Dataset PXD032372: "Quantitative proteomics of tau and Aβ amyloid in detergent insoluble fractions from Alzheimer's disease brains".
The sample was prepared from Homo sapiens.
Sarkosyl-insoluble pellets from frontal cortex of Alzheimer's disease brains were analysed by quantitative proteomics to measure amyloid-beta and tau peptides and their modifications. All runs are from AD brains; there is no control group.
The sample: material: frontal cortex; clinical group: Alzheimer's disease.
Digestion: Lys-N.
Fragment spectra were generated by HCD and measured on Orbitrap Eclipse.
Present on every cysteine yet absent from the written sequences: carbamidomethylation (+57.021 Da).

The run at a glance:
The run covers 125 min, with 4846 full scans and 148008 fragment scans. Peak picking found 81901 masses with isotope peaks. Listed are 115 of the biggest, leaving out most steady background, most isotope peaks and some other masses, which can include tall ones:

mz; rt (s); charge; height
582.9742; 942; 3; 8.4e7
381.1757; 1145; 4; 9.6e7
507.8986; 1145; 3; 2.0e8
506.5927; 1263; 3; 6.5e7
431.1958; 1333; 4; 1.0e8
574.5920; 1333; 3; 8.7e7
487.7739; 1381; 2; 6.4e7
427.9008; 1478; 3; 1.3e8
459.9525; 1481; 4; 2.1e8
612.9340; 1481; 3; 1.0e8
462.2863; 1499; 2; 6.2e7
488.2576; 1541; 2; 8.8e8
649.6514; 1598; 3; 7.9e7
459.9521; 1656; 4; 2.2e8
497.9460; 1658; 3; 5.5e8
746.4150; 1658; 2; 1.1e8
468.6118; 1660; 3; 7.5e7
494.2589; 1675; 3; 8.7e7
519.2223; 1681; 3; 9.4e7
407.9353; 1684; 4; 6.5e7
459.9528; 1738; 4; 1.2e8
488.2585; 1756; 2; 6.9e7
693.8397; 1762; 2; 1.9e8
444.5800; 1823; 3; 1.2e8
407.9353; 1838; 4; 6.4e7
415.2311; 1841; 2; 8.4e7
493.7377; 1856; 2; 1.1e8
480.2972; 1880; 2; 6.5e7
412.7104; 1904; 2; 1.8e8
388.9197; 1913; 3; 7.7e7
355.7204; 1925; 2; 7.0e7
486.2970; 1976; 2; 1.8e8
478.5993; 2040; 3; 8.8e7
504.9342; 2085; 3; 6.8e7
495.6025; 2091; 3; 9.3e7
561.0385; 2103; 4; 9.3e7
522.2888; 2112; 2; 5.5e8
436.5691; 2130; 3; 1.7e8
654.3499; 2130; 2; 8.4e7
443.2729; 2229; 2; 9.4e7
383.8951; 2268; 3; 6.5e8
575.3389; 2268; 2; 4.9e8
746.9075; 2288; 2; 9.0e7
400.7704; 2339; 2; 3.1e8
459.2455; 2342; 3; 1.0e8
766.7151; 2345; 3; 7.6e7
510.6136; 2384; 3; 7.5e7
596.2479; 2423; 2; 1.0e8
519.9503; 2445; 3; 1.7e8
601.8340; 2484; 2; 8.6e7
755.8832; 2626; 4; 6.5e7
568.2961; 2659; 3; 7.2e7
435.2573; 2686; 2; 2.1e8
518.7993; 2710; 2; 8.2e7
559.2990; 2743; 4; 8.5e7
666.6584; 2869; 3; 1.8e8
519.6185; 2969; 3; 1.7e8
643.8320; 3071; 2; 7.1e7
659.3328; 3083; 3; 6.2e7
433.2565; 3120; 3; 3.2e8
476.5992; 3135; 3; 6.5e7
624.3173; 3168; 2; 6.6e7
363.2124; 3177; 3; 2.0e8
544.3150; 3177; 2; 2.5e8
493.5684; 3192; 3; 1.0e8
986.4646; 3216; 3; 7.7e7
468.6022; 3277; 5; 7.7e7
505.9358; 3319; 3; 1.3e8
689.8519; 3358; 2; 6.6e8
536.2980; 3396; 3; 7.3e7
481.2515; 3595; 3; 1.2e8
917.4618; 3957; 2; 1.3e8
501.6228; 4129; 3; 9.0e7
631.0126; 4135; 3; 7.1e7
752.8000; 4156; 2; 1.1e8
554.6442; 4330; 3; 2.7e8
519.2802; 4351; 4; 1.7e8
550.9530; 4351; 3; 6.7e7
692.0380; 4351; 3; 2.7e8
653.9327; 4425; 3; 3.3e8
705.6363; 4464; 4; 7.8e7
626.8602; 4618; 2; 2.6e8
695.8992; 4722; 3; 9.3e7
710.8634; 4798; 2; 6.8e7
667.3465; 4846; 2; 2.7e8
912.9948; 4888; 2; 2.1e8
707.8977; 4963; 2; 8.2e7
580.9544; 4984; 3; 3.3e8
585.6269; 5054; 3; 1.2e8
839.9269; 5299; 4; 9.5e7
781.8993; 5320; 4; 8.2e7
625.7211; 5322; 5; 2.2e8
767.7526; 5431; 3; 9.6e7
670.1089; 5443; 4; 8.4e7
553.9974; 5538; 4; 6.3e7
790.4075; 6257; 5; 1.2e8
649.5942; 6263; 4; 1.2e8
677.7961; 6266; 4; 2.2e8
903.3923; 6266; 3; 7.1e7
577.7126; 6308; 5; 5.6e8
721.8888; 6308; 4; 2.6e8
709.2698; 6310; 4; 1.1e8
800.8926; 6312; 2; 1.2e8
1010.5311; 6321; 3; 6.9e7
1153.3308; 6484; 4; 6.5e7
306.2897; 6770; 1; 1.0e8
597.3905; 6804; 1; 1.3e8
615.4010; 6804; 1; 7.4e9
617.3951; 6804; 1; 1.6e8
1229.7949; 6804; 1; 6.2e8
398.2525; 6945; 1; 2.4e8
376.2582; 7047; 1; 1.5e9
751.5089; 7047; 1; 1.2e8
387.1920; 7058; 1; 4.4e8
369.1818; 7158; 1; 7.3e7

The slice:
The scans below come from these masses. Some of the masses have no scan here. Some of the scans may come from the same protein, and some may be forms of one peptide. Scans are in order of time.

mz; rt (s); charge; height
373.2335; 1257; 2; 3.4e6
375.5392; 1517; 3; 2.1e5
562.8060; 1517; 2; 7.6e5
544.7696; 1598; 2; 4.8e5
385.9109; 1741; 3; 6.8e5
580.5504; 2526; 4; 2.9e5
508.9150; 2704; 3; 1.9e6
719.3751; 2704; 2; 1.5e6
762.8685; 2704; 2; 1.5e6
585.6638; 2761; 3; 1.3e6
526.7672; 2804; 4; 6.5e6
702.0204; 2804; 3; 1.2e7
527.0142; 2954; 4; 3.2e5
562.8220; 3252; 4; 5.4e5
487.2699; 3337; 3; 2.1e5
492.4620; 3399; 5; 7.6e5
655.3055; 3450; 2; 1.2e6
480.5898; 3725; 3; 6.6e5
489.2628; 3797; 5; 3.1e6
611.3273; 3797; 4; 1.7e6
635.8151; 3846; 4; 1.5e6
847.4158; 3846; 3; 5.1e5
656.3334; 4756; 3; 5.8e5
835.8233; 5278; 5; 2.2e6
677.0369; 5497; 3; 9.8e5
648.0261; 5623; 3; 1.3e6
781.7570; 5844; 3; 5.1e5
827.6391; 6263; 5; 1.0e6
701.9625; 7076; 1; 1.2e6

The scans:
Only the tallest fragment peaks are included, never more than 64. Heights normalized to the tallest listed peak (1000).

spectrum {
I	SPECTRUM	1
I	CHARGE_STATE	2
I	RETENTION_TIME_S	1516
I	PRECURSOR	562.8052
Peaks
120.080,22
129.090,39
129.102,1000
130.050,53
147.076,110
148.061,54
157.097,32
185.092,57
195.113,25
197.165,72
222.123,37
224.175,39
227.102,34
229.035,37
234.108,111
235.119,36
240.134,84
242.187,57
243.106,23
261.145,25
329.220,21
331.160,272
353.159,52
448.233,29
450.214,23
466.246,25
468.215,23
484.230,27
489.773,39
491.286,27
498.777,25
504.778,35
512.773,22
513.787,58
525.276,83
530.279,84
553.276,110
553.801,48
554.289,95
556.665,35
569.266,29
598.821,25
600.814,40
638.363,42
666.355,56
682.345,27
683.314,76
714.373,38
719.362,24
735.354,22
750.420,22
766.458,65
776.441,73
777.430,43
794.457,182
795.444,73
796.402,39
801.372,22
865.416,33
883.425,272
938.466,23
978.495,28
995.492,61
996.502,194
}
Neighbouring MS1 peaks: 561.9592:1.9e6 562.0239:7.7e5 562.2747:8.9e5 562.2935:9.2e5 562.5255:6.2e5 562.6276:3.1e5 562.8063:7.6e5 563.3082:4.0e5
Explained peaks:
y1	147.076
y2	234.108
y3	331.160
y4	468.215
y5	569.266
y6	683.314
y7	796.402
y8	883.425
y9	996.502
b2	242.187
b3	329.220
b7	794.457
b9^2+	489.773
y1-NH3	130.050
y4-H2O	450.214
y8-H2O	865.416
y9-H2O	978.495
b2-H2O	224.175
b7-H2O	776.441
b7-NH3	777.430
a7	766.458
precursor-H2O^2+	553.801
precursor-NH3^2+	554.289
PS-CO internal	157.097
PS internal	185.092
HP internal	235.119
NTH internal	353.159
Match: KLSINTHPSQ (confidence 99%)
From: Complement C3 (C3, P01024)

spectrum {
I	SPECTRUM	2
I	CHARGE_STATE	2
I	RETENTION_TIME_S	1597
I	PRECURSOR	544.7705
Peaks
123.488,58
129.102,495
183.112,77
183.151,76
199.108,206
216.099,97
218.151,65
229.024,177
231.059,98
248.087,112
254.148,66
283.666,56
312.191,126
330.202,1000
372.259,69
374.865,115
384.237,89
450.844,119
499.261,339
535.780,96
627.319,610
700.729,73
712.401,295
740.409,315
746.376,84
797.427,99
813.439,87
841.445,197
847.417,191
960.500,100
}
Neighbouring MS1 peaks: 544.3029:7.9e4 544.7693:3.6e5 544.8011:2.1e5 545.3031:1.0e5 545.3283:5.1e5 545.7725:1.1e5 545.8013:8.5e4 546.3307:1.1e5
Explained peaks:
y2	248.087
b3	384.237
b4	499.261
b5	627.319
b6	740.409
b7	841.445
y2-NH3	231.059
Match: RQVDQLTND (confidence 99%)
From: Vimentin (VIM, P08670)

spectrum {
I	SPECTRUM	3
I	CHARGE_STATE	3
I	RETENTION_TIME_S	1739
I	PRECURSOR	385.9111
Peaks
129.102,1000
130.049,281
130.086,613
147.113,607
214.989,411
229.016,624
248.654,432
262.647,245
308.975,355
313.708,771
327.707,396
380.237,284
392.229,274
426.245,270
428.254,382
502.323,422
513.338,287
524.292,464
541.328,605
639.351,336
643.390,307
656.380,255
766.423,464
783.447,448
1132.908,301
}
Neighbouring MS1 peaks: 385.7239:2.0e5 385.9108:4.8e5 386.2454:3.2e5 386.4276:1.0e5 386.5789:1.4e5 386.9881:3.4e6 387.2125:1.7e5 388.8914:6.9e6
Explained peaks:
y1	147.113
y4	502.323
b5	541.328
b6^2+	327.707
b7	783.447
b7^2+	392.229
y1-H2O	129.102
y1-NH3	130.086
b5-NH3	524.292
b5-NH3^2+	262.647
b7-NH3	766.423
precursor-NH3^3+	380.237
Match: KRQGALELIK (confidence 90%)
From: Complement C3 (C3, P01024)

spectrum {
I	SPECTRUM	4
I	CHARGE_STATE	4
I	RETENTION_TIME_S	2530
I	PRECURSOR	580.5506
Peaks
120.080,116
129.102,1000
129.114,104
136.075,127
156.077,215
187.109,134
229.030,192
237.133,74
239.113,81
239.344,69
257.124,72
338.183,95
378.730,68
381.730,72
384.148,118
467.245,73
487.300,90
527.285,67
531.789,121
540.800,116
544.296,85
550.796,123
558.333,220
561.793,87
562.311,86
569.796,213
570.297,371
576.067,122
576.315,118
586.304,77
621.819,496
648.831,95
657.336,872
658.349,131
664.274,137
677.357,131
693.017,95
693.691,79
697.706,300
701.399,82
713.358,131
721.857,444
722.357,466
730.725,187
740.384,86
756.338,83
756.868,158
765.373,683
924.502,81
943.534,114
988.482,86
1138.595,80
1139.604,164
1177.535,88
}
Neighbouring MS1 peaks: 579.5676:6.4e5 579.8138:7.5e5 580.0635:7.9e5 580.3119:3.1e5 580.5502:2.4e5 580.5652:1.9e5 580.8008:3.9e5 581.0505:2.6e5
Explained peaks:
y4	487.300
y5	558.333
y10^2+	586.304
y11^2+	621.819
y12^2+	657.336
y13^2+	721.857
y14^2+	765.373
y18^2+	988.482
b6	677.357
y12-NH3^2+	648.831
y14-NH3^2+	756.868
AAN internal	257.124
Imm-F	120.080
Imm-R	129.114
y13^2+ iso1	722.357
Match: KSKFADLSEAANRNNDALRQA (confidence 90%)
From: Vimentin (VIM, P08670)

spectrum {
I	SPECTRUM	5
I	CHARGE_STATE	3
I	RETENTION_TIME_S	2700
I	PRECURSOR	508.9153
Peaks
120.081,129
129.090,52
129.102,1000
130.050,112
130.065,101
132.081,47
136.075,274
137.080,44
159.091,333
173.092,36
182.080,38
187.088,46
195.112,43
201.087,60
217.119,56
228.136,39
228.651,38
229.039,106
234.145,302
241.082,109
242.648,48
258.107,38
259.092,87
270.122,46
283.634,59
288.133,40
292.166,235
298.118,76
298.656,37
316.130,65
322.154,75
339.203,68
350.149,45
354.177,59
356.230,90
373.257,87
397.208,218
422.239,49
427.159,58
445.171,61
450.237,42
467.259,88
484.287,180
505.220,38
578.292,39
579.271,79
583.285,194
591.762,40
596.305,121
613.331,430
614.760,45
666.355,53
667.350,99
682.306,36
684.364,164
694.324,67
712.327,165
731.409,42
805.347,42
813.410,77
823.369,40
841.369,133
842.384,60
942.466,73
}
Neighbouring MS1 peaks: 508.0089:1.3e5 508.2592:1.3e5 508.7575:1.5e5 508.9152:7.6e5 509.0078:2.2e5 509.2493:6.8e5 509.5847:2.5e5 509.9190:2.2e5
Explained peaks:
y2	234.145
y3	397.208
y4	583.285
y5	712.327
y6	841.369
b3	356.230
b4	484.287
b4^2+	242.648
b5	613.331
b6	684.364
b7	813.410
b8	942.466
y2-NH3	217.119
y4-NH3^2+	283.634
y5-H2O	694.324
y6-H2O	823.369
b3-NH3	339.203
b4-NH3	467.259
b5-NH3	596.305
b5-NH3^2+	298.656
b6-H2O	666.355
b6-NH3	667.350
EA-CO internal	173.092
EA internal	201.087
NL internal	228.136
EE-H2O internal	241.082
QE internal	258.107
EE internal	259.092
EW-CO internal	288.133
YK internal	292.166
EW-H2O internal	298.118
EW internal	316.130
WY-CO internal	322.154
WY internal	350.149
EEW-H2O internal	427.159
EEW internal	445.171
Imm-Y	136.075
Imm-W	159.091
Imm-Y iso1	137.080
Match: KNLQEAEEWYKS (confidence 99%)
From: Vimentin (VIM, P08670) (or a close relative)

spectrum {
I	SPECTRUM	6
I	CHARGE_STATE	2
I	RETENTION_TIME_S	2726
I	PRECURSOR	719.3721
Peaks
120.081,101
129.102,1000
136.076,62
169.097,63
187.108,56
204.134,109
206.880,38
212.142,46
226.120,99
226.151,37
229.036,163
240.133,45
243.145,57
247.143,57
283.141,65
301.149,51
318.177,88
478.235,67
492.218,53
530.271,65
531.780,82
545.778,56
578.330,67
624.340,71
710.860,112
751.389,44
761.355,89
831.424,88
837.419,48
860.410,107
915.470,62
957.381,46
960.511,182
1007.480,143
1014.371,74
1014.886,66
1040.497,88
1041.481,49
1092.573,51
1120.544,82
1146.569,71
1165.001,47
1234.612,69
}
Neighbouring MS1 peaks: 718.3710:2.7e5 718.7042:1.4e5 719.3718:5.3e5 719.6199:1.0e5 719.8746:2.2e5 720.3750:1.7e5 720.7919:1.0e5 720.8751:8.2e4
Explained peaks:
y2	204.134
y3	318.177
y5	578.330
y9	960.511
y11	1146.569
b4	478.235
b7	761.355
b8	860.410
b9	1007.480
b11	1234.612
y2-NH3	187.108
y3-NH3	301.149
precursor-NH3^2+	710.860
Imm-F	120.081
Imm-Y	136.076
Match: KYGEPGEVFINKG (confidence 99%)
From: Splicing factor, proline- and glutamine-rich (SFPQ, P23246)

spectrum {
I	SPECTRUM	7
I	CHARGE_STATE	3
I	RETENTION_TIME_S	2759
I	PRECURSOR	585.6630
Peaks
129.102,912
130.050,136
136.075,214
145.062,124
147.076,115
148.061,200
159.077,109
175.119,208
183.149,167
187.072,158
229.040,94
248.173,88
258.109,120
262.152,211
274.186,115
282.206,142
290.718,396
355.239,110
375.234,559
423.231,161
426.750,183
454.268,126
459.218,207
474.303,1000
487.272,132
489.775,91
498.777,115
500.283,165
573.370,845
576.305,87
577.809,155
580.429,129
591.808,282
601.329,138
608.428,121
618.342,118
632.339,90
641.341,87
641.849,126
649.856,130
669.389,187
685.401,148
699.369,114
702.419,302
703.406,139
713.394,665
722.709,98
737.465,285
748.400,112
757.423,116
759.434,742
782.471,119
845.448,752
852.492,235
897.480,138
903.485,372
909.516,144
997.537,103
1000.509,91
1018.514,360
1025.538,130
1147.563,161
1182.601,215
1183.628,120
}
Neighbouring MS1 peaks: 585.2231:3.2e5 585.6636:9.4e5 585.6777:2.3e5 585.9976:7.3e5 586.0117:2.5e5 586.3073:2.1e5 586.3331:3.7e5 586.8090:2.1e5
Explained peaks:
y1	175.119
y2	262.152
y3	375.234
y4	474.303
y5	573.370
y6	702.419
y7	759.434
y9	903.485
y10	1018.514
y11	1147.563
b4^2+	248.173
b5	608.428
b6	737.465
b7	852.492
b7^2+	426.750
b8	909.516
b9^2+	498.777
b11	1182.601
b11^2+	591.808
b12^2+	641.341
y10-H2O	1000.509
b9-H2O^2+	489.775
b12-H2O^2+	632.339
a5	580.429
GS internal	145.062
GE-CO internal	159.077
GE internal	187.072
Match: KRIPIEDGSGEVVLSR (confidence 99%)
From: Complement C3 (C3, P01024)
Likely co-fragmented peptide: KISKPDLKPFTPEVR/3 at m/z 585.68, with y2 274.186, y4 500.283, y5 601.329, b6 669.389, y6 748.400, b7 782.471, y7 845.448

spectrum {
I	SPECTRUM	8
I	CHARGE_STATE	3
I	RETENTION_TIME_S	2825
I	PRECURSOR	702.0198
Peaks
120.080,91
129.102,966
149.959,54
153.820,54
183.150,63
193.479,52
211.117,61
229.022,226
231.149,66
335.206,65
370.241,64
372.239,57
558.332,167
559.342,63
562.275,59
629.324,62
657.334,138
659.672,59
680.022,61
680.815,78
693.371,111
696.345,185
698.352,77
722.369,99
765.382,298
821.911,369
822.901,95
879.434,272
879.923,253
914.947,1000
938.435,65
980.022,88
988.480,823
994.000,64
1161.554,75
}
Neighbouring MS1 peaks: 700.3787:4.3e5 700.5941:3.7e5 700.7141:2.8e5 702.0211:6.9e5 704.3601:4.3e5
Against scan 4, the neutral mass is about 215.14 Da lighter. Shared peaks include that scan's y5, y12^2+, y14^2+ and y18^2+.
Explained peaks:
y5	558.332
y12^2+	657.334
y14^2+	765.382
y15^2+	821.911
y16^2+	879.434
y17^2+	914.947
y18^2+	988.480
precursor-NH3^3+	696.345
Imm-F	120.080
Match: KFADLSEAANRNNDALRQA (confidence 90%)
From: Vimentin (VIM, P08670)

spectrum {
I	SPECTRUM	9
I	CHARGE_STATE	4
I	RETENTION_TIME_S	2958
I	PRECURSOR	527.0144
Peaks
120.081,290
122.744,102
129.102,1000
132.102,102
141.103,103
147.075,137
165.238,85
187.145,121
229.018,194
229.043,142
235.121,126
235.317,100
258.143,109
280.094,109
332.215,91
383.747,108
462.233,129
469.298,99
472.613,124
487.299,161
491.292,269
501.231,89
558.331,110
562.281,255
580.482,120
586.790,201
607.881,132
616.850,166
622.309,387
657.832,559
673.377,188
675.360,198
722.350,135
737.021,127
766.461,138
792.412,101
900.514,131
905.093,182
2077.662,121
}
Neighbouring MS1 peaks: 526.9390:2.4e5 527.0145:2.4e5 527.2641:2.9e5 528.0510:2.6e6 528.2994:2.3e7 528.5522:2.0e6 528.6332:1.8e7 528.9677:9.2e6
Explained peaks:
y4	487.299
y5	558.331
y10^2+	586.790
y11^2+	622.309
y12^2+	657.832
y13^2+	722.350
b4	462.233
Imm-F	120.081
Match: KFADLSEAANRN[+0.9840]NDALRQA (confidence 35%); alternatively KFADLSEAAN[+0.9840]RNNDALRQA (confidence 30%); alternatively KFADLSEAANRNN[+0.9840]DALRQA (confidence 25%)
From: Vimentin (VIM, P08670)

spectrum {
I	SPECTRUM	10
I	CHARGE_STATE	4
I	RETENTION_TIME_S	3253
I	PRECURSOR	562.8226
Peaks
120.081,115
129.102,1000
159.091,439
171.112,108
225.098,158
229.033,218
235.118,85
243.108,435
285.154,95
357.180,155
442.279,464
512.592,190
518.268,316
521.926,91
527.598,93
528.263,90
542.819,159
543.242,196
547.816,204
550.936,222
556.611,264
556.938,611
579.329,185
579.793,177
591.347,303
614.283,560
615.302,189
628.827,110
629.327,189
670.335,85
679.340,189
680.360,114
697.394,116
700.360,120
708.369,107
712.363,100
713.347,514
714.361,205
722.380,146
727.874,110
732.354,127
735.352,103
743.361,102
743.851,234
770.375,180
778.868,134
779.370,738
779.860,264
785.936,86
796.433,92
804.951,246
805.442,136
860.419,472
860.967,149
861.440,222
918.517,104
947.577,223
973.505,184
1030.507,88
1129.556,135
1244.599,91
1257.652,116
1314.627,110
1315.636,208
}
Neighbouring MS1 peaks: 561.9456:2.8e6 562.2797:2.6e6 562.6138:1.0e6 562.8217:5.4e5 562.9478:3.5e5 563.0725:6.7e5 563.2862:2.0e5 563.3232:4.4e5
Explained peaks:
y4	442.279
y5	579.329
y9	947.577
y10^2+	542.819
y11^2+	591.347
y15^2+	804.951
y17^2+	918.517
b7	697.394
b15^2+	785.936
y15-NH3^2+	796.433
b7-NH3	680.360
Match: KNAVVQGLEQPHGLVVHPLRG (confidence 90%)
From: Prolow-density lipoprotein receptor-related protein 1 (LRP1, Q07954)
Likely co-fragmented peptide: KLM[+15.9949]DEVAGIVAARHC/3 at m/z 562.62, with y4 543.242, y5 614.283, y6 713.347, b6 732.354, b8 860.419, b9 973.505

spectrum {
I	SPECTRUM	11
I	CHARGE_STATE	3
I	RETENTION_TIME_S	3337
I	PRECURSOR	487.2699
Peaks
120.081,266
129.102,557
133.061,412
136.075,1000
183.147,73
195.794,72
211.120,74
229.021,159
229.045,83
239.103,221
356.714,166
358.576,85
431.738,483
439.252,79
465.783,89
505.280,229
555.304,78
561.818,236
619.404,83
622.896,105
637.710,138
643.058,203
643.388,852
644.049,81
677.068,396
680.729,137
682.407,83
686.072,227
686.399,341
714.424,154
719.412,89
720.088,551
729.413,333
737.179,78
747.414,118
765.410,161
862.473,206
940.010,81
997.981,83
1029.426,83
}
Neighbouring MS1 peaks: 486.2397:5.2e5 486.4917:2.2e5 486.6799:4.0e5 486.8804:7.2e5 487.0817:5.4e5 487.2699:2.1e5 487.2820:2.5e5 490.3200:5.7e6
Explained peaks:
y2	239.103
b2^2+	129.102
b7	862.473
b7^2+	431.738
b8^2+	505.280
b9^2+	561.818
Imm-F	120.081
Imm-Y	136.075
Match: KKPEHELFLVYG (confidence 90%)
From: Prolow-density lipoprotein receptor-related protein 1 (LRP1, Q07954)

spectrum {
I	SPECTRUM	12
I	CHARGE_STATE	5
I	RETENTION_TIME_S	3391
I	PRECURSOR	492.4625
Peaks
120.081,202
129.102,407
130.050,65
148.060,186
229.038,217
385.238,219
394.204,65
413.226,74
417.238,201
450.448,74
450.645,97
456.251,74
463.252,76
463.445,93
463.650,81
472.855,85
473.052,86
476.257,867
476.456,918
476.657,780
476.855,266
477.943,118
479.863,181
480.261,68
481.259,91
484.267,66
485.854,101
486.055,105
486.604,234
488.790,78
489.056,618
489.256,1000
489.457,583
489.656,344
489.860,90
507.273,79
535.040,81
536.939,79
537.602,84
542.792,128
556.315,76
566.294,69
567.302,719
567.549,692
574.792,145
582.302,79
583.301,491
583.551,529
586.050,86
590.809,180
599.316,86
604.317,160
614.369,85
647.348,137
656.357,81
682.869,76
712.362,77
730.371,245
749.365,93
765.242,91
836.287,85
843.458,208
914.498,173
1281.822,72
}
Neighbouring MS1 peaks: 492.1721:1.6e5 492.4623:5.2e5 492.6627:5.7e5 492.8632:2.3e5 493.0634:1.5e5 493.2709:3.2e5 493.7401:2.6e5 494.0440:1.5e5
Explained peaks:
y1	148.060
y3	417.238
y9^2+	574.792
b10^2+	599.316
y1-H2O	130.050
y4-NH3	556.315
y9-CH4SO^2+	542.792
b10-NH3^2+	590.809
b11-NH3^2+	647.348
b12-NH3^2+	682.869
precursor-NH3^5+	489.056
precursor-NH3^5+ iso1	489.256
precursor-NH3^5+ iso2	489.457
precursor-NH3^5+ iso3	489.656
Match: KARVEVERDNLAEDIM[+15.9949]RLRE (confidence 60%)
From: Vimentin (VIM, P08670), if the peptide is right

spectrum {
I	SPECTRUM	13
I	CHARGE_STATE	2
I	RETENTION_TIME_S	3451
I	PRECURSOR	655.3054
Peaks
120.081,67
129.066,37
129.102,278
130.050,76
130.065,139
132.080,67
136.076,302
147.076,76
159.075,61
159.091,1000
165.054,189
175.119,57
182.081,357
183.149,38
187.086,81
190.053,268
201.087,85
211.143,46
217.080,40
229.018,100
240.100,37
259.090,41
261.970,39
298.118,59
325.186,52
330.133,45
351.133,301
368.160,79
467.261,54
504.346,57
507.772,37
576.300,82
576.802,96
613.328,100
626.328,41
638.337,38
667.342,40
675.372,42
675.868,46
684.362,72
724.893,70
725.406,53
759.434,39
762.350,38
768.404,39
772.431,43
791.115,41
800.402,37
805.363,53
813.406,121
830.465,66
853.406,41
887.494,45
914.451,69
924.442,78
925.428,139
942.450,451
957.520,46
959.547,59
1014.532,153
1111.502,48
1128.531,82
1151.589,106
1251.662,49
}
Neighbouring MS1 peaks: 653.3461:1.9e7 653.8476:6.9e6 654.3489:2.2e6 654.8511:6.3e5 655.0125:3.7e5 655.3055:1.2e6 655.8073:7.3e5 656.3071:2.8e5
Against scan 5, this peptide measures about 215.13 Da lighter. The peaks in common include scan 5's b5, b6, b7 and b8. Moved by the same mass: that scan's y3 to 182.081 (y1 here), y4 to 368.160 (y2 here).
Explained peaks:
y1	182.081
y2	368.160
b5	613.328
b6	684.362
b7	813.406
b8	942.450
b9	1128.531
b4-NH3	467.261
b6-NH3	667.342
b8-H2O	924.442
b8-NH3	925.428
b9-NH3	1111.502
a8	914.451
EA internal	201.087
EE internal	259.090
Imm-Y	136.076
Imm-W	159.091
Match: KNLQEAEEWY (confidence 99%)
From: Vimentin (VIM, P08670) (or a close relative)

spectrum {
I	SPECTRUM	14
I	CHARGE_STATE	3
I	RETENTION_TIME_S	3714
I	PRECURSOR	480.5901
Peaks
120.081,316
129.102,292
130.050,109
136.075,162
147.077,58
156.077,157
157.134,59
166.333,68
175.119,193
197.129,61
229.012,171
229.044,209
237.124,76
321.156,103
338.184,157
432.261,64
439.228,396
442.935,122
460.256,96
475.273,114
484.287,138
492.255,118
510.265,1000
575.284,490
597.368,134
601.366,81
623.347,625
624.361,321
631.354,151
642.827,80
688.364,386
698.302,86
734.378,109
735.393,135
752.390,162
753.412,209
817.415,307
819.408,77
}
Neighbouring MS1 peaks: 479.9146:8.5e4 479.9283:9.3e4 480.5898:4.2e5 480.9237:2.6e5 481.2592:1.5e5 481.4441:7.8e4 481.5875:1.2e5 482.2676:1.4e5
Explained peaks:
y1	175.119
y2	338.184
y3	439.228
y4	510.265
y5	623.347
y6	752.390
b4	460.256
b5	575.284
b6	688.364
b7	817.415
y2-NH3	321.156
y4-H2O	492.255
y6-H2O	734.378
b7-CH4SO	753.412
a4	432.261
Imm-Y	136.075
Match: KM[+15.9949]ALDIEIATYR (confidence 99%)
From: Vimentin (VIM, P08670) (or a close relative)

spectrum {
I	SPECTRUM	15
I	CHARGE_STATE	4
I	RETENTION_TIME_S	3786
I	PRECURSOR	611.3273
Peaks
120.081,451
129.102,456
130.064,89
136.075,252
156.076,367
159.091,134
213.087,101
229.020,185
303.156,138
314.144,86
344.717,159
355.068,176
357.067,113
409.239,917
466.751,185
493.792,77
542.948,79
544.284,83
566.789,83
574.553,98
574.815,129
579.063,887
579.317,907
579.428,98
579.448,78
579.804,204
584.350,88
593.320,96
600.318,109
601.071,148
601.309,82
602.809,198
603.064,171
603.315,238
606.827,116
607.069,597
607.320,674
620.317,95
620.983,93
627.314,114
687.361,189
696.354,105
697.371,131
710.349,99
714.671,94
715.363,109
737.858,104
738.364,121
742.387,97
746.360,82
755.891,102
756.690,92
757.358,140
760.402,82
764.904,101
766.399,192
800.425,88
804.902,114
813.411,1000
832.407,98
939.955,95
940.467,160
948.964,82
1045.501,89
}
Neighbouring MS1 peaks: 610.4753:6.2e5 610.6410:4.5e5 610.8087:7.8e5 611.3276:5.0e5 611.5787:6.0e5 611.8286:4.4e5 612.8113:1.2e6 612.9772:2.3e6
Explained peaks:
y6^2+	409.239
y7^2+	466.751
y9^2+	566.789
y12^2+	737.858
y13^3+	544.284
y15^3+	620.317
y17^3+	696.354
b5	584.350
b13^2+	755.891
b14^2+	813.411
y5-NH3	687.361
b14-NH3^2+	804.902
precursor-H2O^4+	606.827
precursor-NH3^4+	607.069
precursor-NH3^4+ iso1	607.320
y12^2+ iso1	738.364
Match: KARVEVERDNLAEDIMRLRE (confidence 90%)
From: Vimentin (VIM, P08670)

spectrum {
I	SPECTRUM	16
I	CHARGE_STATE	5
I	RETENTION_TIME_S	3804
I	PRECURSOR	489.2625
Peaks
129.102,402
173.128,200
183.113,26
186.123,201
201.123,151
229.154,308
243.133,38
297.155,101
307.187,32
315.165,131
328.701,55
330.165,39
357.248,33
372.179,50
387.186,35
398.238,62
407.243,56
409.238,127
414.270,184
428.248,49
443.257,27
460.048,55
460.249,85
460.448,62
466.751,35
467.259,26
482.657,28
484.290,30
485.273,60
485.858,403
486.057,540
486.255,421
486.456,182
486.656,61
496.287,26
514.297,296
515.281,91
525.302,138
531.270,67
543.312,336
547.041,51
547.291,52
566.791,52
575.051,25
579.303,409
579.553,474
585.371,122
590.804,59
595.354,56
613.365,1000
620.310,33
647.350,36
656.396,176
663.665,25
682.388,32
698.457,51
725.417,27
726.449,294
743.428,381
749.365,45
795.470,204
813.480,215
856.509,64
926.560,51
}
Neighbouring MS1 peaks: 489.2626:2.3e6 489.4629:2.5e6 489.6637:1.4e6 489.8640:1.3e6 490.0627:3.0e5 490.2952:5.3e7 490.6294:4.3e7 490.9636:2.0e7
Same neutral mass as scan 15, in a different charge state and at about the same time. Shared peaks include scan 15's y6^2+, y7^2+ and y9^2+.
Explained peaks:
y6^2+	409.238
y7^2+	466.751
y8^2+	531.270
y9^2+	566.791
b2-NH3	183.113
b10-NH3^2+	590.804
b11-NH3^2+	647.350
precursor-NH3^5+	485.858
precursor-NH3^5+ iso1	486.057
precursor-NH3^5+ iso2	486.255
precursor-NH3^5+ iso3	486.456
Match: KARVEVERDNLAEDIMRLRE (confidence 90%)
From: Vimentin (VIM, P08670)

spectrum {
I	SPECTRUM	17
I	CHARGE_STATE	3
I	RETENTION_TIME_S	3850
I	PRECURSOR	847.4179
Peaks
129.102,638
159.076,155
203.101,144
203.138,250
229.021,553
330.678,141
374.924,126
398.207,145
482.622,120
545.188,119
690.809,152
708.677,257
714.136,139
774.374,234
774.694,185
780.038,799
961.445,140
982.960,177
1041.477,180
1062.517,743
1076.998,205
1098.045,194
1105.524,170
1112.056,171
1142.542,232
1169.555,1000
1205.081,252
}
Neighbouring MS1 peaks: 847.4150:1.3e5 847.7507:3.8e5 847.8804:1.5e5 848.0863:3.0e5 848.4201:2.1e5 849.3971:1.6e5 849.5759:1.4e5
Explained peaks:
y2	203.138
y19^2+	1142.542
b17^2+	1062.517
b18^2+	1112.056
b19^2+	1169.555
b20^2+	1205.081
Match: KQESTEYRRQVQSLTCEVDAL (confidence 90%)
From: Vimentin (VIM, P08670)

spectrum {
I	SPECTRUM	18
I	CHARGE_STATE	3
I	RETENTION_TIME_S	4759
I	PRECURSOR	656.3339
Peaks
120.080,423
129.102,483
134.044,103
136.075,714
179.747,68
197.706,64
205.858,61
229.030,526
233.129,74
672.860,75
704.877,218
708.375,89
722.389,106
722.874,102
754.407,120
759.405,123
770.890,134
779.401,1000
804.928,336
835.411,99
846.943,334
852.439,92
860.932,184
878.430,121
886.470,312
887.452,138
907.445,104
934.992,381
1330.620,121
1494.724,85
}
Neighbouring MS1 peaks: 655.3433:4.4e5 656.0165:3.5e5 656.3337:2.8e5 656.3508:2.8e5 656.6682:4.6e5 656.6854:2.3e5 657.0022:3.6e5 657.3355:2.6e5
Explained peaks:
y1	134.044
b12^2+	722.389
b13^2+	779.401
b14^2+	860.932
b13-NH3^2+	770.890
b14-NH3^2+	852.439
Imm-F	120.080
Imm-Y	136.075
Match: KVELQELNDRFANYID (confidence 90%)
From: Vimentin (VIM, P08670)

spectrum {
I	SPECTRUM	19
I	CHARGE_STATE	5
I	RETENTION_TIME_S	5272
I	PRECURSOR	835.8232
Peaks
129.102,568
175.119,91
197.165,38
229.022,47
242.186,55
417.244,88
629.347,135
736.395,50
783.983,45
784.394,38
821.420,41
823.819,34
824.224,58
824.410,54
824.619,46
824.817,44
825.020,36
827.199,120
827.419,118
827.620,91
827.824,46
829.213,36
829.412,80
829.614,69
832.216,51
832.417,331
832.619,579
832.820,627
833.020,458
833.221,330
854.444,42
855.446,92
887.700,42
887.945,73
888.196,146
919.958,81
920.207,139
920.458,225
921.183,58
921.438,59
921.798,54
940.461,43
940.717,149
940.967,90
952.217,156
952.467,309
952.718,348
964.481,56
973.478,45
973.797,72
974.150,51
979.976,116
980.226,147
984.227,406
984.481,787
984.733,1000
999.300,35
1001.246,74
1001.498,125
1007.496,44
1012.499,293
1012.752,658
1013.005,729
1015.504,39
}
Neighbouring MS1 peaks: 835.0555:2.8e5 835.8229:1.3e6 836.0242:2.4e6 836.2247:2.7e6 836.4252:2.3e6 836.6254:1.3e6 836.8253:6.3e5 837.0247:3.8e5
Explained peaks:
y1	175.119
y3	417.244
y11^2+	629.347
y13^2+	736.395
y22^3+	854.444
b2	242.186
precursor-H2O^5+	832.216
precursor-NH3^5+	832.417
precursor-NH3^5+ iso1	832.619
precursor-NH3^5+ iso2	832.820
precursor-NH3^5+ iso3	833.020
Match: KLQEEMLQREEAENTLQSFRQDVDNASLARLDLER (confidence 60%)
From: Vimentin (VIM, P08670), if the peptide is right

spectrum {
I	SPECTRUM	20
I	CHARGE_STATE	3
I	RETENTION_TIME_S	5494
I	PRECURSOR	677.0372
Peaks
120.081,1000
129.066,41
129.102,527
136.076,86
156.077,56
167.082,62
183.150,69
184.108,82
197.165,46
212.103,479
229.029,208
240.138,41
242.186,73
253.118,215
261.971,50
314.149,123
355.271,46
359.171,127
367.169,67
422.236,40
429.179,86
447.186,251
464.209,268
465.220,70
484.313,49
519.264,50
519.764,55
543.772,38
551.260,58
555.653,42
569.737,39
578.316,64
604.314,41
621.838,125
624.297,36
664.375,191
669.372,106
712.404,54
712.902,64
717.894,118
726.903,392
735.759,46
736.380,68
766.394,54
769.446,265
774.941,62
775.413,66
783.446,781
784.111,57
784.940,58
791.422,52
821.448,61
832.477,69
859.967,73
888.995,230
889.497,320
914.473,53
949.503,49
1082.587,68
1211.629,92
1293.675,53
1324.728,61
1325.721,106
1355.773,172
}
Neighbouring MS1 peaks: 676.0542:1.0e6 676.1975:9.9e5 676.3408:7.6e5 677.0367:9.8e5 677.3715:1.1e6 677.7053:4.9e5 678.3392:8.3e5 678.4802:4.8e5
Explained peaks:
y2	253.118
y4	464.209
b2	242.186
b3	355.271
b4	484.313
b10^2+	578.316
b11^2+	621.838
b13^2+	726.903
b14^2+	783.446
b16^2+	888.995
y4-NH3	447.186
y13-NH3^2+	736.380
b12-H2O^2+	669.372
b13-H2O^2+	717.894
b14-NH3^2+	774.941
PN-CO internal	184.108
PN internal	212.103
PNF internal	359.171
PLPN internal	422.236
Imm-F	120.081
b16^2+ iso1	889.497
Match: KLLEGEESRISLPLPNFS (confidence 99%)
From: Vimentin (VIM, P08670)

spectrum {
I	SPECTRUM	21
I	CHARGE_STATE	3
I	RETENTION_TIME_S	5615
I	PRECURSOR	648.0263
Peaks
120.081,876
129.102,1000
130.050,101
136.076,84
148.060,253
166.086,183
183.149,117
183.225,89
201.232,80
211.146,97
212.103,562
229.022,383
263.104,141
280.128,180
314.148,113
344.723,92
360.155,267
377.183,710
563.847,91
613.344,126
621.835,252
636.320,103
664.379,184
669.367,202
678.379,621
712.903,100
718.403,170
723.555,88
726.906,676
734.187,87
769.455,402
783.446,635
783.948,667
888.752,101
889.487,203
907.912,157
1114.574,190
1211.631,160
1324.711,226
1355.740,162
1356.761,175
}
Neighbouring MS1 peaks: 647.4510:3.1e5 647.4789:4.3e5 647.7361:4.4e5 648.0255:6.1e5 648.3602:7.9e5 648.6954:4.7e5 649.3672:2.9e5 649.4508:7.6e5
Relative to scan 20, this peptide measures about 87.03 Da lighter. The peaks in common include scan 20's b11^2+, b13^2+ and b14^2+. Shifted by that mass: that scan's y2 to 166.086 (y1 here), y4 to 377.183 (y3 here).
Explained peaks:
y1	166.086
y2	280.128
y3	377.183
b11^2+	621.835
b12	1355.740
b12^2+	678.379
b13^2+	726.906
b14^2+	783.446
y2-NH3	263.104
y3-NH3	360.155
b12-H2O^2+	669.367
PN internal	212.103
Imm-F	120.081
b14^2+ iso1	783.948
Match: KLLEGEESRISLPLPNF (confidence 90%)
From: Vimentin (VIM, P08670)

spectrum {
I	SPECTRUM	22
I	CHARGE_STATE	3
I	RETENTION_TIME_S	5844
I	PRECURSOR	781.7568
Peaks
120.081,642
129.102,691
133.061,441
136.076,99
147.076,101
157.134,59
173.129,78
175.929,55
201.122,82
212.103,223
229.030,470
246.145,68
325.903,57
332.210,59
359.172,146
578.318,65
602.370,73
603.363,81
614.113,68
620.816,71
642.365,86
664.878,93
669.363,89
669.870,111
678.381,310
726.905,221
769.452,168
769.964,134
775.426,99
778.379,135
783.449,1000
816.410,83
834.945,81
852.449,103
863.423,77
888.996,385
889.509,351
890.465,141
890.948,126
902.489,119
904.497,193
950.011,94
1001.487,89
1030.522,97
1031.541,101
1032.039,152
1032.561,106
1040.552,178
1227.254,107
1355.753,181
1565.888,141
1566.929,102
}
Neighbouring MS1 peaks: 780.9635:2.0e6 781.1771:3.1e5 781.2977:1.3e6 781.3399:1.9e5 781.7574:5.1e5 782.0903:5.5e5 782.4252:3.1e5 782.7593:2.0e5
Compared with scan 20, the neutral mass is about 314.16 Da heavier. Recurring here: scan 20's b10^2+, b13^2+, b14^2+ and b16^2+. Shifted by that mass: that scan's y4 to 778.379 (y7 here).
Explained peaks:
y1	133.061
y2	246.145
y7	778.379
b10^2+	578.318
b12	1355.753
b12^2+	678.381
b13^2+	726.905
b14	1565.888
b14^2+	783.449
b16^2+	888.996
b12-NH3^2+	669.870
b19-H2O^2+	1040.552
IS-CO internal	173.129
IS internal	201.122
PN internal	212.103
PNF internal	359.172
Imm-F	120.081
Match: KLLEGEESRISLPLPNFSSLN (confidence 90%)
From: Vimentin (VIM, P08670)

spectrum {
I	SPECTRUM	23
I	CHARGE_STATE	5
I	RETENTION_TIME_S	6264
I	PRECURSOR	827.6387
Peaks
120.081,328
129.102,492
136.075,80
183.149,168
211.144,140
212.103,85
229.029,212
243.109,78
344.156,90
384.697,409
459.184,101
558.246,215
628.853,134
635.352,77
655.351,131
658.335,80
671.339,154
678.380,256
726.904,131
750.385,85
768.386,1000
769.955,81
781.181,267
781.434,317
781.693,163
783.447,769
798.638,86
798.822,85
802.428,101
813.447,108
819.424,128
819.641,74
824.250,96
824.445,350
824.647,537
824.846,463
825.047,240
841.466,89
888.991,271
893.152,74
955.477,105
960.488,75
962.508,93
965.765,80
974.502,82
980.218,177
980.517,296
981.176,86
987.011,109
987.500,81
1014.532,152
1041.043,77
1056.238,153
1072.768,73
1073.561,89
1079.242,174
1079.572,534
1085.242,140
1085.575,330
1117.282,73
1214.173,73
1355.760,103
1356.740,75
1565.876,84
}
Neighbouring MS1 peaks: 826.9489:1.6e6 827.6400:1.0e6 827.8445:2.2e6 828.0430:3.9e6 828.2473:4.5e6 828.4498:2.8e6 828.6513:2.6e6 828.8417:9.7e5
Against scan 22, the neutral mass is about 1790.91 Da heavier. Recurring here: that scan's b12, b12^2+, b13^2+, b14, b14^2+ and b16^2+.
Explained peaks:
y2	243.109
y3	344.156
y4	459.184
y5	558.246
y6	671.339
y7	768.386
y7^2+	384.697
b12	1355.760
b12^2+	678.380
b13^2+	726.904
b14	1565.876
b14^2+	783.447
b16^2+	888.991
b22^3+	813.447
b28^3+	1056.238
b29^3+	1085.242
y7-H2O	750.385
b19-NH3^2+	1041.043
Imm-F	120.081
b29^3+ iso1	1085.575
Match: KLLEGEESRISLPLPNFSSLNLRETNLDSLPLVDTHS (confidence 90%)
From: Vimentin (VIM, P08670)

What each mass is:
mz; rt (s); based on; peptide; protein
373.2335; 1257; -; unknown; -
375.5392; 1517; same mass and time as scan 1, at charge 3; KLSINTHPSQ; C3
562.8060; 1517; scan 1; KLSINTHPSQ; C3
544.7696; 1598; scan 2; RQVDQLTND; VIM
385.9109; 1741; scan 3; KRQGALELIK; C3
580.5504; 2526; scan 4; KSKFADLSEAANRNNDALRQA; VIM
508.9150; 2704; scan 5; KNLQEAEEWYKS; VIM (or a close relative)
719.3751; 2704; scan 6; KYGEPGEVFINKG; SFPQ
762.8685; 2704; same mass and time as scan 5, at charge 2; KNLQEAEEWYKS; VIM (or a close relative)
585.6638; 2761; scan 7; KRIPIEDGSGEVVLSR; C3
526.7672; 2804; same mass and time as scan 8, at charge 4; KFADLSEAANRNNDALRQA; VIM
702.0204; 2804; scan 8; KFADLSEAANRNNDALRQA; VIM
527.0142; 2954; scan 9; KFADLSEAANRN[+0.9840]NDALRQA (site uncertain); VIM
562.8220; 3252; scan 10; KNAVVQGLEQPHGLVVHPLRG; LRP1
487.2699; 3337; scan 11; KKPEHELFLVYG; LRP1
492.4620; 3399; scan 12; KARVEVERDNLAEDIM[+15.9949]RLRE (uncertain); VIM, if the peptide is right
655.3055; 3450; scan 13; KNLQEAEEWY; VIM (or a close relative)
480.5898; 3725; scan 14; KM[+15.9949]ALDIEIATYR; VIM (or a close relative)
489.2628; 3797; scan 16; KARVEVERDNLAEDIMRLRE; VIM
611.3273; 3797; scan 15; KARVEVERDNLAEDIMRLRE; VIM
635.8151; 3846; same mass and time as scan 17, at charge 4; KQESTEYRRQVQSLTCEVDAL; VIM
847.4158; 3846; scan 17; KQESTEYRRQVQSLTCEVDAL; VIM
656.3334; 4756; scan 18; KVELQELNDRFANYID; VIM
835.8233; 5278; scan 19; KLQEEMLQREEAENTLQSFRQDVDNASLARLDLER (uncertain); VIM, if the peptide is right
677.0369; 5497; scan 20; KLLEGEESRISLPLPNFS; VIM
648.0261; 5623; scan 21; KLLEGEESRISLPLPNF; VIM
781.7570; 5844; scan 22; KLLEGEESRISLPLPNFSSLN; VIM
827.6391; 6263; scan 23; KLLEGEESRISLPLPNFSSLNLRETNLDSLPLVDTHS; VIM
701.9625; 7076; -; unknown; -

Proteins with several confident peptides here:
- Scans 1, 3 and 7: 3 peptides of Complement C3 (C3, P01024). These scans cover residues 289-304, 408-417 and 1041-1050 of its 1663 residues.
- Scans 2, 4, 5, 8, 9, 13, 14, 15, 16, 17, 18, 20, 21, 22 and 23: 13 peptides of Vimentin (VIM, P08670). These scans cover residues 104-119, 159-187, 282-333 and 390-438 of its 466 residues. 3 of the peptides could also come from a close relative. Scans 12 and 19 may belong here too.
- Scans 10 and 11: 2 peptides of Prolow-density lipoprotein receptor-related protein 1 (LRP1, Q07954). These scans cover residues 520-531 and 1694-1714 of its 4544 residues.